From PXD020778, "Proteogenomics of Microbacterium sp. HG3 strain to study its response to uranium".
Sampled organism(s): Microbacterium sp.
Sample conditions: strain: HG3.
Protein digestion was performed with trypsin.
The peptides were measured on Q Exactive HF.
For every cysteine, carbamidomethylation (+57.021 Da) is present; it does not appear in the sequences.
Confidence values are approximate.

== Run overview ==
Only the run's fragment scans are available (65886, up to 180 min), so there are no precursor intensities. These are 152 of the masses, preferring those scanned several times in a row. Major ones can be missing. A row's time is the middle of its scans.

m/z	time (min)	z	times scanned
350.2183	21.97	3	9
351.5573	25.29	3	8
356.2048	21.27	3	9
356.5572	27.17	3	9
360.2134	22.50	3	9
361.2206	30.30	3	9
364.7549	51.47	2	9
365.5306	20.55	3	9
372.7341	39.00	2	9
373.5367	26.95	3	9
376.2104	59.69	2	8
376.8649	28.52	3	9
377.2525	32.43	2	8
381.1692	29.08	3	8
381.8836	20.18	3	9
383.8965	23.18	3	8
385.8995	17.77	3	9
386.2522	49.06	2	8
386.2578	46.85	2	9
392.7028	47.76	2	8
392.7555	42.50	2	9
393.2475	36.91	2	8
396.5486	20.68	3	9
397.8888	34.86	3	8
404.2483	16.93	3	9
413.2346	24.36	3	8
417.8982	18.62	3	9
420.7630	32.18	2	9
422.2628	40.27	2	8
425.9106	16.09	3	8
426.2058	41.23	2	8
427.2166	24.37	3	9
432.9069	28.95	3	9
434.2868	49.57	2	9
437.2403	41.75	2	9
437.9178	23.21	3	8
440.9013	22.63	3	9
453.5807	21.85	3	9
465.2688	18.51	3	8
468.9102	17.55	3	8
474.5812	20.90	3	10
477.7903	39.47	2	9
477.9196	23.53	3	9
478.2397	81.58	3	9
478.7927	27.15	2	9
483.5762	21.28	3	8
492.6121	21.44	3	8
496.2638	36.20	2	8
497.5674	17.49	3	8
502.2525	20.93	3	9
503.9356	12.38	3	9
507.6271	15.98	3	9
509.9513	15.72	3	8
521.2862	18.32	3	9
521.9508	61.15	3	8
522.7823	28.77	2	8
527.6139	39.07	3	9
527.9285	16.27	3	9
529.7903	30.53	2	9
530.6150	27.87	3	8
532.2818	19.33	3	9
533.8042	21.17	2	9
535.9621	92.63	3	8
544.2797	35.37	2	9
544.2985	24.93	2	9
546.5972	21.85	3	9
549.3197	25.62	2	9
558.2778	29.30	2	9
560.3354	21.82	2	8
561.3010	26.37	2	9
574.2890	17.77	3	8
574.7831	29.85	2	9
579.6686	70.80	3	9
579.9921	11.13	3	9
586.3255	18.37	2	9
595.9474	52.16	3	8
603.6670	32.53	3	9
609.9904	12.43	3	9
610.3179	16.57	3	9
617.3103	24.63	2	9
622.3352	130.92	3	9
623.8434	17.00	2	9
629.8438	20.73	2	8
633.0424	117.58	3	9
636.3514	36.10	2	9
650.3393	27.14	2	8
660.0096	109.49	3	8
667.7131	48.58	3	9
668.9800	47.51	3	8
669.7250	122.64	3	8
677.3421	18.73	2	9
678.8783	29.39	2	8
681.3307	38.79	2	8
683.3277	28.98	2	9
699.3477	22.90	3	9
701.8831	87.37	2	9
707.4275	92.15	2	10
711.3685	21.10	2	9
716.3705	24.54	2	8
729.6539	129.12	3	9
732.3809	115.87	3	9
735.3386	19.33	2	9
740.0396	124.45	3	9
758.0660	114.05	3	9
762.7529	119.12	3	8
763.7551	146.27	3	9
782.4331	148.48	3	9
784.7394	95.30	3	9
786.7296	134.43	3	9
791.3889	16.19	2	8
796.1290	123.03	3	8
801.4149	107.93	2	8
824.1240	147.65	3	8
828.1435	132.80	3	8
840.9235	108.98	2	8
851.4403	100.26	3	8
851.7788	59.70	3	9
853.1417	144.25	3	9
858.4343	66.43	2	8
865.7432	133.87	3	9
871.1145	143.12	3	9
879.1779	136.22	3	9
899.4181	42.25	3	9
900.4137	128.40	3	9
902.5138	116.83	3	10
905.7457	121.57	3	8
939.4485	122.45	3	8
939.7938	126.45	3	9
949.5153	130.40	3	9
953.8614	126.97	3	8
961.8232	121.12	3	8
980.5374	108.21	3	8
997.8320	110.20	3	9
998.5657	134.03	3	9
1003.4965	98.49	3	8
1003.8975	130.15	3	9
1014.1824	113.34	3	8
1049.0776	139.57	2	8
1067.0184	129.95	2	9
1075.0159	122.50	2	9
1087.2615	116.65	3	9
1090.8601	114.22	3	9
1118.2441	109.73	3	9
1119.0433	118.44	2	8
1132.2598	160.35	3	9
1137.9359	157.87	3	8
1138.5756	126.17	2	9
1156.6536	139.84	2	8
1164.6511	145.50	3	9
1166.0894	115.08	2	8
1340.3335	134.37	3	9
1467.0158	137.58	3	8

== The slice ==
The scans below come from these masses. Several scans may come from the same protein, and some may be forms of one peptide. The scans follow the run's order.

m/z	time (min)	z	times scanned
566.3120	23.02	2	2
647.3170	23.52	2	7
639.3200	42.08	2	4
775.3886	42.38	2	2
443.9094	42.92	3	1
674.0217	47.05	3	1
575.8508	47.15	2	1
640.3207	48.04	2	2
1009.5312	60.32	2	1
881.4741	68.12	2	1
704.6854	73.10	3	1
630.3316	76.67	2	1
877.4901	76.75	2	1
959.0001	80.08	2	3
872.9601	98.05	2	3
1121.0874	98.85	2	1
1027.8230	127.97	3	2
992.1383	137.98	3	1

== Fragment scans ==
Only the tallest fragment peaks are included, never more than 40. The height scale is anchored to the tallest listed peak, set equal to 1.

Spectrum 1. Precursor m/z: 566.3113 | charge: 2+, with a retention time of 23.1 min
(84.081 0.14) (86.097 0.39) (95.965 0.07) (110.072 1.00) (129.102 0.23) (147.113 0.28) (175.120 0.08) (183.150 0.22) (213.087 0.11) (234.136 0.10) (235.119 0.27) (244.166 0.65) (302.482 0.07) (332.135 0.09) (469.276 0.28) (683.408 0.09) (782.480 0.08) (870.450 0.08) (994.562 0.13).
Labelled peaks: y1 147.113; y2 244.166; y5 469.276; y7 683.408; y8 782.480; y10 994.562; b2 235.119; y1-H2O 129.102; b3-H2O 332.135; b9-H2O 870.450; internal PD 213.087; K-NH3 immonium 84.081; L/I immonium 86.097; H immonium 110.072
Ranking:
* HPDVTLPGAPK (99%)
Protein: tRNA (Adenosine(37)-N6)-threonylcarbamoyltransferase complex dimerization subunit type 1 TsaB (tsaB, A0AAJ6APT5, Microbacterium maritypicum)

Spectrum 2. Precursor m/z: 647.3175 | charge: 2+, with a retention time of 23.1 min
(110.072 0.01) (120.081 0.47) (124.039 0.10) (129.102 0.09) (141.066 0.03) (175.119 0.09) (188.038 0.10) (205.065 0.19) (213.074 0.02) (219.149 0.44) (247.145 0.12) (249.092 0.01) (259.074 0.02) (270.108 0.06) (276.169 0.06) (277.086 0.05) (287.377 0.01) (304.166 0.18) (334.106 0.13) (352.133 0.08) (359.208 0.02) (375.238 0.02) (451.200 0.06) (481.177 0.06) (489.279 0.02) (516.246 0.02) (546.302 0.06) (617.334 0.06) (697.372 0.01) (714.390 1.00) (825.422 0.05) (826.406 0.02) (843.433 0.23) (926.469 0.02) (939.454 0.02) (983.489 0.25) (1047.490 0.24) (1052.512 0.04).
Labelled peaks: y1 175.119; y2 276.169; y3 375.238; y4 489.279; y5 546.302; y6 617.334; y7 714.390; y8 843.433; y10 1047.490; b2 247.145; b3 304.166; b4 451.200; y8-H2O 825.422; y8-NH3 826.406; y9-CH4SO 926.469; y10-CH4SO 983.489; b5-CH4SO 516.246; a2 219.149; internal GM[+15.9949] 205.065; internal M[+15.9949]E-CO 249.092; internal M[+15.9949]E-H2O 259.074; internal M[+15.9949]E 277.086; internal GM[+15.9949]E 334.106; internal FGM[+15.9949] 352.133; internal FGM[+15.9949]E 481.177; F immonium 120.081
Ranking:
* VFGM[+15.9949]EPAGNVTR (99%)
Protein: UMP kinase (pyrH, A0ACD4B1L8, Microbacterium maritypicum)

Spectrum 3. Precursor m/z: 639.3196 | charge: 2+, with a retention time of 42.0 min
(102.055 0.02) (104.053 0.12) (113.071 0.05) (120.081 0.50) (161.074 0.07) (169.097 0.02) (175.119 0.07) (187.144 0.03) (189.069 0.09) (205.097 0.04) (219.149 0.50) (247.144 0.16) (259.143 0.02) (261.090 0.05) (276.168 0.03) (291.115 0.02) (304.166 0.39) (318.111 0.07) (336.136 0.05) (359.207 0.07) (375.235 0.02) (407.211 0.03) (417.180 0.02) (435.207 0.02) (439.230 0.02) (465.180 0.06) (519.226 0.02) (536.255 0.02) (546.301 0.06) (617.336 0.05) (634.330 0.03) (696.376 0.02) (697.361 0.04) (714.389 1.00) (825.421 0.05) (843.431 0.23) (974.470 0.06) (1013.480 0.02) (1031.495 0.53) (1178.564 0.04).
Against scan 2, this peptide measures about 16.00 Da lighter. Shared peaks include scan 2's b3, y1, y2, y3, y5, y6, y7 and y8. Moved by the same mass: that scan's b4 to 435.207, y10 to 1031.495.
Labelled peaks: y1 175.119; y2 276.168; y3 375.235; y5 546.301; y6 617.336; y7 714.389; y8 843.431; y9 974.470; y10 1031.495; y11 1178.564; b2 247.144; b3 304.166; b4 435.207; y2-NH3 259.143; y7-H2O 696.376; y7-NH3 697.361; y8-H2O 825.421; y10-H2O 1013.480; a2 219.149; a4 407.211; internal GM-CO 161.074; internal PA 169.097; internal GM 189.069; internal FG 205.097; internal ME 261.090; internal GME 318.111; internal FGM 336.136; internal PAGNV 439.230; internal FGME 465.180; E immonium 102.055; M immonium 104.053; F immonium 120.081
Ranking:
* VFGMEPAGNVTR (99%)
Protein: UMP kinase (pyrH, A0ACD4B1L8, Microbacterium maritypicum)

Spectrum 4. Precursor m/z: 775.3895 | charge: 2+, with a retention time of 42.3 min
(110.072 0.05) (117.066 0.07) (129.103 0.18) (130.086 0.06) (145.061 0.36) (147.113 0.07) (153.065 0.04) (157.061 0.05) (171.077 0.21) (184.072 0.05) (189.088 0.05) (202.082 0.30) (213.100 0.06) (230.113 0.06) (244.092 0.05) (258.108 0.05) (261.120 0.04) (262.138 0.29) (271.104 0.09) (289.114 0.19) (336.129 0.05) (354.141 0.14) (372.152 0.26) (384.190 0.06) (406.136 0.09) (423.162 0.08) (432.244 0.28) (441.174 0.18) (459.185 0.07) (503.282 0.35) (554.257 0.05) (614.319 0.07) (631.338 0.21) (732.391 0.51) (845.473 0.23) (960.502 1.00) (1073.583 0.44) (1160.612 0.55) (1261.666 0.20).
Labelled peaks: y1 147.113; y2 262.138; y4 432.244; y5 503.282; y6 631.338; y7 732.391; y8 845.473; y9 960.502; y10 1073.583; y11 1160.612; y12 1261.666; b2 145.061; b3 202.082; b4 289.114; y1-H2O 129.103; y1-NH3 130.086; y6-NH3 614.319; b3-H2O 184.072; b4-H2O 271.104; b5-H2O 372.152; b6-H2O 459.185; a2 117.066; a4 261.120; internal ST-H2O 171.077; internal ST 189.088; internal TQ 230.113
Ranking:
* SGGSTSIDITQAGIDK (99%)
Protein: HAD-IIB family hydrolase (NMQ05_13930, A0ACD4B4F2, Microbacterium maritypicum)

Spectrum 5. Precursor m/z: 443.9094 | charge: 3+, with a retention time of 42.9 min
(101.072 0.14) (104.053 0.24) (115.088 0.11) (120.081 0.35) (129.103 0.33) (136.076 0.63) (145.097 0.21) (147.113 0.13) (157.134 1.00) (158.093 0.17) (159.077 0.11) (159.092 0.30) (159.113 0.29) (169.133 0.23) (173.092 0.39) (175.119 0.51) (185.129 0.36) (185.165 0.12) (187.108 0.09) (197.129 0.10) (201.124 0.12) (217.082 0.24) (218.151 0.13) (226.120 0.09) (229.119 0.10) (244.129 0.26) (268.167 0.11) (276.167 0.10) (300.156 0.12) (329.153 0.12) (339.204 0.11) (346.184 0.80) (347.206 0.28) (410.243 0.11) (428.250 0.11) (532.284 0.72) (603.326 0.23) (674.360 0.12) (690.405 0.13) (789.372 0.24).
Labelled peaks: y1 175.119; y3 346.184; y5 532.284; y6 603.326; y7 674.360; b2 185.129; b5 428.250; y1-NH3 158.093; y3-NH3 329.153; b3-H2O 268.167; b4-H2O 339.204; b5-H2O 410.243; a2 157.134; internal TA-CO 145.097; internal AS 159.077; internal SV-CO 159.113; internal TA 173.092; internal SV 187.108; internal ID-CO 201.124; internal TAA-H2O 226.120; internal ID 229.119; internal TAA 244.129; internal AID 300.156
Ranking:
* ALTAAIDAASVGNR (99%)

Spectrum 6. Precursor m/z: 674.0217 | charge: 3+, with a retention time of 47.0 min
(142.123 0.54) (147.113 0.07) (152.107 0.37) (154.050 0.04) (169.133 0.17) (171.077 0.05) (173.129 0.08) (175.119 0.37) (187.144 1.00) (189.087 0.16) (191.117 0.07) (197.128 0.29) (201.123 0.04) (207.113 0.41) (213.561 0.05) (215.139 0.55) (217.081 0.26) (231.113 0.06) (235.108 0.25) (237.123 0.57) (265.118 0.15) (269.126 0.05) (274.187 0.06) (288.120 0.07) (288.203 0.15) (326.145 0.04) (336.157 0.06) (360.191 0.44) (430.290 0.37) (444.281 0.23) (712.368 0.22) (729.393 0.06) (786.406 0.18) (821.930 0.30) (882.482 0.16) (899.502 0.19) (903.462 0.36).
Labelled peaks: y1 175.119; y2 274.187; y3 430.290; y6 729.393; y8 899.502; y15++ 786.406; y16++ 821.930; y17++ 903.462; b2 215.139; y6-NH3 712.368; y8-NH3 882.482; b2-H2O 197.128; b3-H2O 360.191; a2 187.144; internal SL-CO 173.129; internal SL 201.123; internal YA-CO 207.113; internal YA 235.108; internal TY-CO 237.123; internal TY 265.118; internal TYA 336.157
Ranking:
* LTYAGNTASLEGLPSDRVR (90%)

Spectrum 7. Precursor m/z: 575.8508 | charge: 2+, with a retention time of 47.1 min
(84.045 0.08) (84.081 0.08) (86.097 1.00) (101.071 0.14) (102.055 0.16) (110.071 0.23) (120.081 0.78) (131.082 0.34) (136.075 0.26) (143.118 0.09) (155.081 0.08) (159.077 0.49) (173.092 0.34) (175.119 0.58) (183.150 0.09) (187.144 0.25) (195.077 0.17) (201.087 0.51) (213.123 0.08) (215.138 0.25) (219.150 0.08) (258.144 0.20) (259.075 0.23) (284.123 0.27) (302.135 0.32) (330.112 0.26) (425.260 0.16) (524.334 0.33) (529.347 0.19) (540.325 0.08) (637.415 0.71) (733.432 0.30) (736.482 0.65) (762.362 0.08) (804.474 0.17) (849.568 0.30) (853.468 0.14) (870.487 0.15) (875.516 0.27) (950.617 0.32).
Labelled peaks: y1 175.119; y3 425.260; y4 524.334; y5 637.415; y6 736.482; y7 849.568; y8 950.617; b2 201.087; b3 302.135; b3-H2O 284.123; a2 173.092; internal TL-CO 187.144; internal TL 215.138; E-H2O immonium 84.045; L/I immonium 86.097; E immonium 102.055; H immonium 110.071
Ranking:
* AETLVLVHLR (99%)
Protein: DUF4194 domain-containing protein (NMQ05_09975, A0ACD4B1S2, Microbacterium maritypicum)

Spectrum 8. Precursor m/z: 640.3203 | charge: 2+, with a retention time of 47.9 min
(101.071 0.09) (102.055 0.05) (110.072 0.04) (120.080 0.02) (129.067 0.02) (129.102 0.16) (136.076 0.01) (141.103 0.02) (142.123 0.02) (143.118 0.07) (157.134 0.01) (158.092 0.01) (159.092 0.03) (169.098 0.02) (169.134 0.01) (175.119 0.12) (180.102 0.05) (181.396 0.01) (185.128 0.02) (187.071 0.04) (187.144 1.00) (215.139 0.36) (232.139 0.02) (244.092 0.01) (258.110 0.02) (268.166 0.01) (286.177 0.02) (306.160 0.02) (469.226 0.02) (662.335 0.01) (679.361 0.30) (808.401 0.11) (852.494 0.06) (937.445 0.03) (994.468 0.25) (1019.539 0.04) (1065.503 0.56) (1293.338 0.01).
Labelled peaks: y1 175.119; y2 306.160; y3 469.226; y5 679.361; y6 808.401; y7 937.445; y8 994.468; y9 1065.503; b2 215.139; b3 286.177; y1-NH3 158.092; y5-NH3 662.335; b3-H2O 268.166; a2 187.144; internal AG-CO 101.071; internal AG 129.067; internal LA-CO 157.134; internal LA 185.128; internal GE 187.071; internal AGE 258.110; E immonium 102.055; Y immonium 136.076
Ranking:
* TLAGEEPLYMR (99%)
Protein: tRNA (Adenosine(37)-N6)-threonylcarbamoyltransferase complex dimerization subunit type 1 TsaB (tsaB, A0AAJ6APT5, Microbacterium maritypicum)

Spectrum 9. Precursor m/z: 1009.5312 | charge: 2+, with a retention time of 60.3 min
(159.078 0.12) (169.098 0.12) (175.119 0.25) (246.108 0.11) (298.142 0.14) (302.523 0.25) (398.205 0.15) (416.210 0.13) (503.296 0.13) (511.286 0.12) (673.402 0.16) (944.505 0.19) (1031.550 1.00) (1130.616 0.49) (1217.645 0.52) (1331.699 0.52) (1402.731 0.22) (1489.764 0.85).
Labelled peaks: y1 175.119; y5 503.296; y7 673.402; y10 944.505; y11 1031.550; y12 1130.616; y13 1217.645; y14 1331.699; y15 1402.731; y16 1489.764; b5 416.210; b5-H2O 398.205; b6-H2O 511.286; internal TG 159.078; internal TGS 246.108
Ranking:
* GLTGSISANSVSGDVAVTGAVR (99%)

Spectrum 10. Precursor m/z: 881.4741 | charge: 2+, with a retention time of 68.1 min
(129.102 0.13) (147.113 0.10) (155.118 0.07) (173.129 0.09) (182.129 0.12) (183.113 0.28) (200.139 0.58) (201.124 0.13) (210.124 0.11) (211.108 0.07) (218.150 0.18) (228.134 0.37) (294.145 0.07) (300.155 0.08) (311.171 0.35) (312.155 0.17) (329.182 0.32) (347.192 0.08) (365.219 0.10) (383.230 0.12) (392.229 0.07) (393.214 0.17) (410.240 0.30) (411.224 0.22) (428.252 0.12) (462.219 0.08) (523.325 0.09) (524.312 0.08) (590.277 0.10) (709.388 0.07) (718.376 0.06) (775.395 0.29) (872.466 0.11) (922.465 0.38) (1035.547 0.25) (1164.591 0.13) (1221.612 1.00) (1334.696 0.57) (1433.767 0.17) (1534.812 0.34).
Labelled peaks: y1 147.113; y2 218.150; y3 347.192; y4 462.219; y5 590.277; y6 718.376; y7 775.395; y8 922.465; y9 1035.547; y10 1164.591; y11 1221.612; y12 1334.696; y13 1433.767; y14 1534.812; b2 228.134; b3 329.182; b4 428.252; y1-H2O 129.102; y2-NH3 201.124; b2-H2O 210.124; b2-NH3 211.108; b3-H2O 311.171; b3-NH3 312.155; b4-H2O 410.240; b4-NH3 411.224; b5-H2O 523.325; b5-NH3 524.312; b7-H2O 709.388; a2 200.139; precursor-H2O++ 872.466; internal LGE 300.155
Ranking:
* QVTVLGEIFGKQDEAK (99%)

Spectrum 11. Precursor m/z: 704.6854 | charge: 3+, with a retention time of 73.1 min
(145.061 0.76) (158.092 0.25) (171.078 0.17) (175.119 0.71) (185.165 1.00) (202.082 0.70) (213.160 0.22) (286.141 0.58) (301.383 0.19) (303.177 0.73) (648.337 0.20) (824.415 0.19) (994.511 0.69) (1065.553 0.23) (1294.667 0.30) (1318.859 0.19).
Compared with scan 4, this peptide measures about 562.27 Da heavier. Shared peaks include that scan's b2 and b3. Moved by the same mass: scan 4's y2 to 824.415 (y7 here), y4 to 994.511 (y9 here), y5 to 1065.553 (y10 here), y7 to 1294.667 (y12 here).
Labelled peaks: y1 175.119; y7 824.415; y9 994.511; y10 1065.553; y12 1294.667; b2 145.061; b3 202.082; y1-NH3 158.092; internal GID 286.141
Ranking:
* SGGSTSIDITQAGIDKAFGMR (90%)
Protein: HAD-IIB family hydrolase (NMQ05_13930, A0ACD4B4F2, Microbacterium maritypicum)

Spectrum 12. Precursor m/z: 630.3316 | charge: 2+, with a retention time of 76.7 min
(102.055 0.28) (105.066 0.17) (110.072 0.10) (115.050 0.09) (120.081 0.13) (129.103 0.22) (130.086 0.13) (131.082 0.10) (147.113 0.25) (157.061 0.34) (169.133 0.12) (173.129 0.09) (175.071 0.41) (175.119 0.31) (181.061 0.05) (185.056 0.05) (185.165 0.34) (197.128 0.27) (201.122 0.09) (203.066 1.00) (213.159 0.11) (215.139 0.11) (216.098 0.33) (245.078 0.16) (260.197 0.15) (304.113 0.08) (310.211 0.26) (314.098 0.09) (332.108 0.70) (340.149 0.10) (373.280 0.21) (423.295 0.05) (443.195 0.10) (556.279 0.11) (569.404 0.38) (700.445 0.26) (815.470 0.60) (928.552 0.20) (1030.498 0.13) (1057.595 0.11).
Labelled peaks: y1 147.113; y2 260.197; y3 373.280; y5 569.404; y6 700.445; y7 815.470; y8 928.552; y9 1057.595; b2 203.066; b3 332.108; y1-H2O 129.103; y1-NH3 130.086; b2-H2O 185.056; b3-H2O 314.098; a2 175.071; a3 304.113; internal PV-CO 169.133; internal VL-CO 185.165; internal PV 197.128; internal VL 213.159; internal DE 245.078; internal PVL 310.211; internal PVLL 423.295; internal DMPV 443.195; E immonium 102.055
Ranking:
* SDEIDMPVLLK (99%)
Protein: DUF4194 domain-containing protein (NMQ05_09975, A0ACD4B1S2, Microbacterium maritypicum)

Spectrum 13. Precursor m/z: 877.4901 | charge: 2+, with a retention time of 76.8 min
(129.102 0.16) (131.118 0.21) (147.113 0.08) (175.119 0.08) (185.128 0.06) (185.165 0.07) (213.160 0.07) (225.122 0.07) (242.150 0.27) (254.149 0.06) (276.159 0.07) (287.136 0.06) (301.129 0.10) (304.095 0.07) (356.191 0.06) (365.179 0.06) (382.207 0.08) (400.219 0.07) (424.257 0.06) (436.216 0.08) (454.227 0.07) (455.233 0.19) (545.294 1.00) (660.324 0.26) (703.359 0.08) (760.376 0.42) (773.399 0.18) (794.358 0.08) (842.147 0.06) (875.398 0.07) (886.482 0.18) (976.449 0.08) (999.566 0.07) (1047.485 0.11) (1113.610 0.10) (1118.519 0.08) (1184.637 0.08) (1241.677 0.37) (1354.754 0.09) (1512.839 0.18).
Labelled peaks: y1 147.113; y2 276.159; y5 545.294; y6 660.324; y7 773.399; y8 886.482; y9 999.566; y10 1113.610; y11 1184.637; y12 1241.677; y13 1354.754; y15 1512.839; b2 242.150; b4 400.219; y1-H2O 129.102; b2-NH3 225.122; b4-H2O 382.207; internal QGT 287.136; internal LGAN 356.191
Ranking:
* LQGTLGANLLIDPATEK (99%)
Protein: Aldehyde dehydrogenase family protein (PWF71_02955, A0AAJ5VCD5, Microbacterium maritypicum)

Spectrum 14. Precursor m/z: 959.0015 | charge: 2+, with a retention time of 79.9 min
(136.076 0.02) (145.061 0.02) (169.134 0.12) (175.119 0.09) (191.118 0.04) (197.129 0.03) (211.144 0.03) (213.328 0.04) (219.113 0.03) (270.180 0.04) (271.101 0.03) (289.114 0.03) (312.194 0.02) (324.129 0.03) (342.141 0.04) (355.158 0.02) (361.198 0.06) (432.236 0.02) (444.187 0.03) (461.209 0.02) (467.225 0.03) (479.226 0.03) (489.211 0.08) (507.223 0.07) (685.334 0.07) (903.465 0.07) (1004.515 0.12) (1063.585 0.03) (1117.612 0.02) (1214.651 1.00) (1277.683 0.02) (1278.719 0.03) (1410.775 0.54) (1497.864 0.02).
Labelled peaks: y1 175.119; y2 361.198; y3 432.236; y7 903.465; y8 1004.515; y10 1214.651; y12 1410.775; b2 219.113; b6 507.223; b6-H2O 489.211; b8-H2O 685.334; a2 191.118; a6 479.226; internal SG 145.061; internal PV-CO 169.134; internal PV 197.129; internal PL 211.144; internal SGGS 289.114; internal PLT 312.194
Ranking:
* AFSGGSPVPLTTQELAWR (99%)

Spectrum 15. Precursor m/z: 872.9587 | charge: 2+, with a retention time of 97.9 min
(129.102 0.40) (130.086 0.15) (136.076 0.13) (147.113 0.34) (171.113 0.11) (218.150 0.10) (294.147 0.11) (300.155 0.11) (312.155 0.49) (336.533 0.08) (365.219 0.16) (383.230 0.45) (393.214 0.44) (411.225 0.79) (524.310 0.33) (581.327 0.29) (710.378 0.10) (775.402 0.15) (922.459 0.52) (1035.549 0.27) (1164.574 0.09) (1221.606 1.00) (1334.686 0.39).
Against scan 10, the neutral mass is about 17.03 Da lighter. Shared peaks include scan 10's y1, y2, y7, y8, y9, y10, y11 and y12. Moved by the same mass: that scan's b3 to 312.155, b4 to 411.225.
Labelled peaks: y1 147.113; y2 218.150; y7 775.402; y8 922.459; y9 1035.549; y10 1164.574; y11 1221.606; y12 1334.686; b3 312.155; b4 411.225; b5 524.310; b6 581.327; b7 710.378; y1-H2O 129.102; y1-NH3 130.086; b3-H2O 294.147; b4-H2O 393.214; a4 383.230; internal LG 171.113; internal LGE 300.155
Ranking:
* [-17.0265]-QVTVLGEIFGKQDEAK (99%)

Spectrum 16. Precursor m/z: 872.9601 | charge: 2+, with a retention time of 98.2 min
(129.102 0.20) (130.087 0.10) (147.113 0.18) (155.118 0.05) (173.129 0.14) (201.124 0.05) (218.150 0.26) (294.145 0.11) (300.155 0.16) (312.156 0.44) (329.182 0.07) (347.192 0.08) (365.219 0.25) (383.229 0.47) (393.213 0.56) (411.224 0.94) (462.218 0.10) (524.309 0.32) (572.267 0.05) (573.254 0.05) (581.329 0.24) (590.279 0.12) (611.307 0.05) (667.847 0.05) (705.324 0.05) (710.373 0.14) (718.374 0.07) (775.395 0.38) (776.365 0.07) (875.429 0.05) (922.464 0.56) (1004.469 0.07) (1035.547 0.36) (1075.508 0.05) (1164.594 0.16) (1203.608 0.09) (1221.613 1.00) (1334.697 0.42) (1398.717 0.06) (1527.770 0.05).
Same precursor as scan 15 and at about the same time. Shared peaks include that scan's y1, y2, y7, y8, y9, y10, y11 and y12.
Labelled peaks: y1 147.113; y2 218.150; y3 347.192; y4 462.218; y5 590.279; y6 718.374; y7 775.395; y8 922.464; y9 1035.547; y10 1164.594; y11 1221.613; y11++ 611.307; y12 1334.697; y12++ 667.847; b3 312.156; b4 411.224; b5 524.309; b6 581.329; b7 710.373; b13 1398.717; b14 1527.770; y1-H2O 129.102; y1-NH3 130.087; y2-NH3 201.124; y3-H2O 329.182; y5-H2O 572.267; y5-NH3 573.254; y11-H2O 1203.608; b3-H2O 294.145; b4-H2O 393.213; a4 383.229; internal LGE 300.155
Ranking:
* [-17.0265]-QVTVLGEIFGKQDEAK (99%)

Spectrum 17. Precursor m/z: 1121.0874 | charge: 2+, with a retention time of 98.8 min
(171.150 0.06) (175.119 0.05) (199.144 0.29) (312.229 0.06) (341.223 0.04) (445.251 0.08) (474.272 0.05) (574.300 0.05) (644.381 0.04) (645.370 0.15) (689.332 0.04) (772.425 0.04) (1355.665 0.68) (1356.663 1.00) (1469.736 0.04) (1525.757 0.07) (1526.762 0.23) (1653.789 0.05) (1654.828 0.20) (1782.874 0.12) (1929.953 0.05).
Labelled peaks: none made
Ranking: no reliable match

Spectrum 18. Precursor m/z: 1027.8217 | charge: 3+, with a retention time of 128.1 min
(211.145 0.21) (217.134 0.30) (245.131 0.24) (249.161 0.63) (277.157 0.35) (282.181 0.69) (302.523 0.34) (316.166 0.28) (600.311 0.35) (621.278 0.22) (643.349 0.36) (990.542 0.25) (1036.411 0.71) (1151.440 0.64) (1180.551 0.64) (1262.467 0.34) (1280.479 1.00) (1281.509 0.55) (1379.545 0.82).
Labelled peaks: y5 621.278; y9 1036.411; y10 1151.440; y11 1280.479; y12 1379.545; b2 277.157; b9 990.542; y11-H2O 1262.467; a2 249.161; internal PI 211.145; internal PF-CO 217.134; internal PF 245.131; internal IAP 282.181; internal PFA 316.166; internal PIAFDV 643.349
Ranking:
* YIAPIAFDVIPFAGNLVEDGDNETDEEK (90%)

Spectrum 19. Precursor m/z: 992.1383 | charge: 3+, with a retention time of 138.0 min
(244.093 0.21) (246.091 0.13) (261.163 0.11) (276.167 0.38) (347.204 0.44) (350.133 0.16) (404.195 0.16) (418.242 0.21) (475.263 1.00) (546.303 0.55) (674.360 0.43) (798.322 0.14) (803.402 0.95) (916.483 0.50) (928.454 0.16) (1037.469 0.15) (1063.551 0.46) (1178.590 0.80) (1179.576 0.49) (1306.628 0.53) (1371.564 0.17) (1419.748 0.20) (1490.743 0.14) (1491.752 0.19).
Labelled peaks: y2 276.167; y3 347.204; y4 418.242; y5 475.263; y6 546.303; y7 674.360; y8 803.402; y9 916.483; y10 1063.551; y11 1178.590; y12 1306.628; y13 1419.748; y14 1490.743; b3 350.133; b7 798.322; b13 1371.564; internal QD 244.093; internal MN 246.091; y14 isotope 1491.752
Ranking:
* ADYMGM[+15.9949]LGTVMNALALQDFLEQAGAATR (55%)
* ADYM[+15.9949]GMLGTVMNALALQDFLEQAGAATR (35%)
* ADYMGMLGTVM[+15.9949]NALALQDFLEQAGAATR (5%)
Protein: UMP kinase (pyrH, A0ACD4B1L8, Microbacterium maritypicum)

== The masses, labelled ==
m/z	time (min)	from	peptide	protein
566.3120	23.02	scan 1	HPDVTLPGAPK	tsaB
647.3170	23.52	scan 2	VFGM[+15.9949]EPAGNVTR	pyrH
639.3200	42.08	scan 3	VFGMEPAGNVTR	pyrH
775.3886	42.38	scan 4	SGGSTSIDITQAGIDK	HAD-IIB family hydrolase (A0ACD4B4F2)
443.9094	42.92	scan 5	ALTAAIDAASVGNR	-
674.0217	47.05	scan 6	LTYAGNTASLEGLPSDRVR	-
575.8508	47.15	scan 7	AETLVLVHLR	DUF4194 domain-containing protein (A0ACD4B1S2)
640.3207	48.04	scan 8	TLAGEEPLYMR	tsaB
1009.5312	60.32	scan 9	GLTGSISANSVSGDVAVTGAVR	-
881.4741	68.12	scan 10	QVTVLGEIFGKQDEAK	-
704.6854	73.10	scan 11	SGGSTSIDITQAGIDKAFGMR	HAD-IIB family hydrolase (A0ACD4B4F2)
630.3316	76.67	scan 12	SDEIDMPVLLK	DUF4194 domain-containing protein (A0ACD4B1S2)
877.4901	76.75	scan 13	LQGTLGANLLIDPATEK	Aldehyde dehydrogenase family protein (A0AAJ5VCD5)
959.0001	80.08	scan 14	AFSGGSPVPLTTQELAWR	-
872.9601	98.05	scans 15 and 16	[-17.0265]-QVTVLGEIFGKQDEAK	-
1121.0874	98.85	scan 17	not assigned	-
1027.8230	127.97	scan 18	YIAPIAFDVIPFAGNLVEDGDNETDEEK	-
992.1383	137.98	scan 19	ADYMGM[+15.9949]LGTVMNALALQDFLEQAGAATR (site uncertain)	pyrH

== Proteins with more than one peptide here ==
- Scans 1 and 8: 2 peptides of tRNA (Adenosine(37)-N6)-threonylcarbamoyltransferase complex dimerization subunit type 1 TsaB (tsaB, A0AAJ6APT5, Microbacterium maritypicum). These scans cover residues 180-201 of its 205 residues.
- Scans 2, 3 and 19: 2 peptides of UMP kinase (pyrH, A0ACD4B1L8, Microbacterium maritypicum). These scans cover residues 72-99 and 214-225 of its 238 residues.
- Scans 4 and 11: 2 peptides of HAD-IIB family hydrolase (NMQ05_13930, A0ACD4B4F2, Microbacterium maritypicum). These scans cover residues 175-195 of its 251 residues.
- Scans 7 and 12: 2 peptides of DUF4194 domain-containing protein (NMQ05_09975, A0ACD4B1S2, Microbacterium maritypicum). These scans cover residues 100-110 and 117-126 of its 220 residues.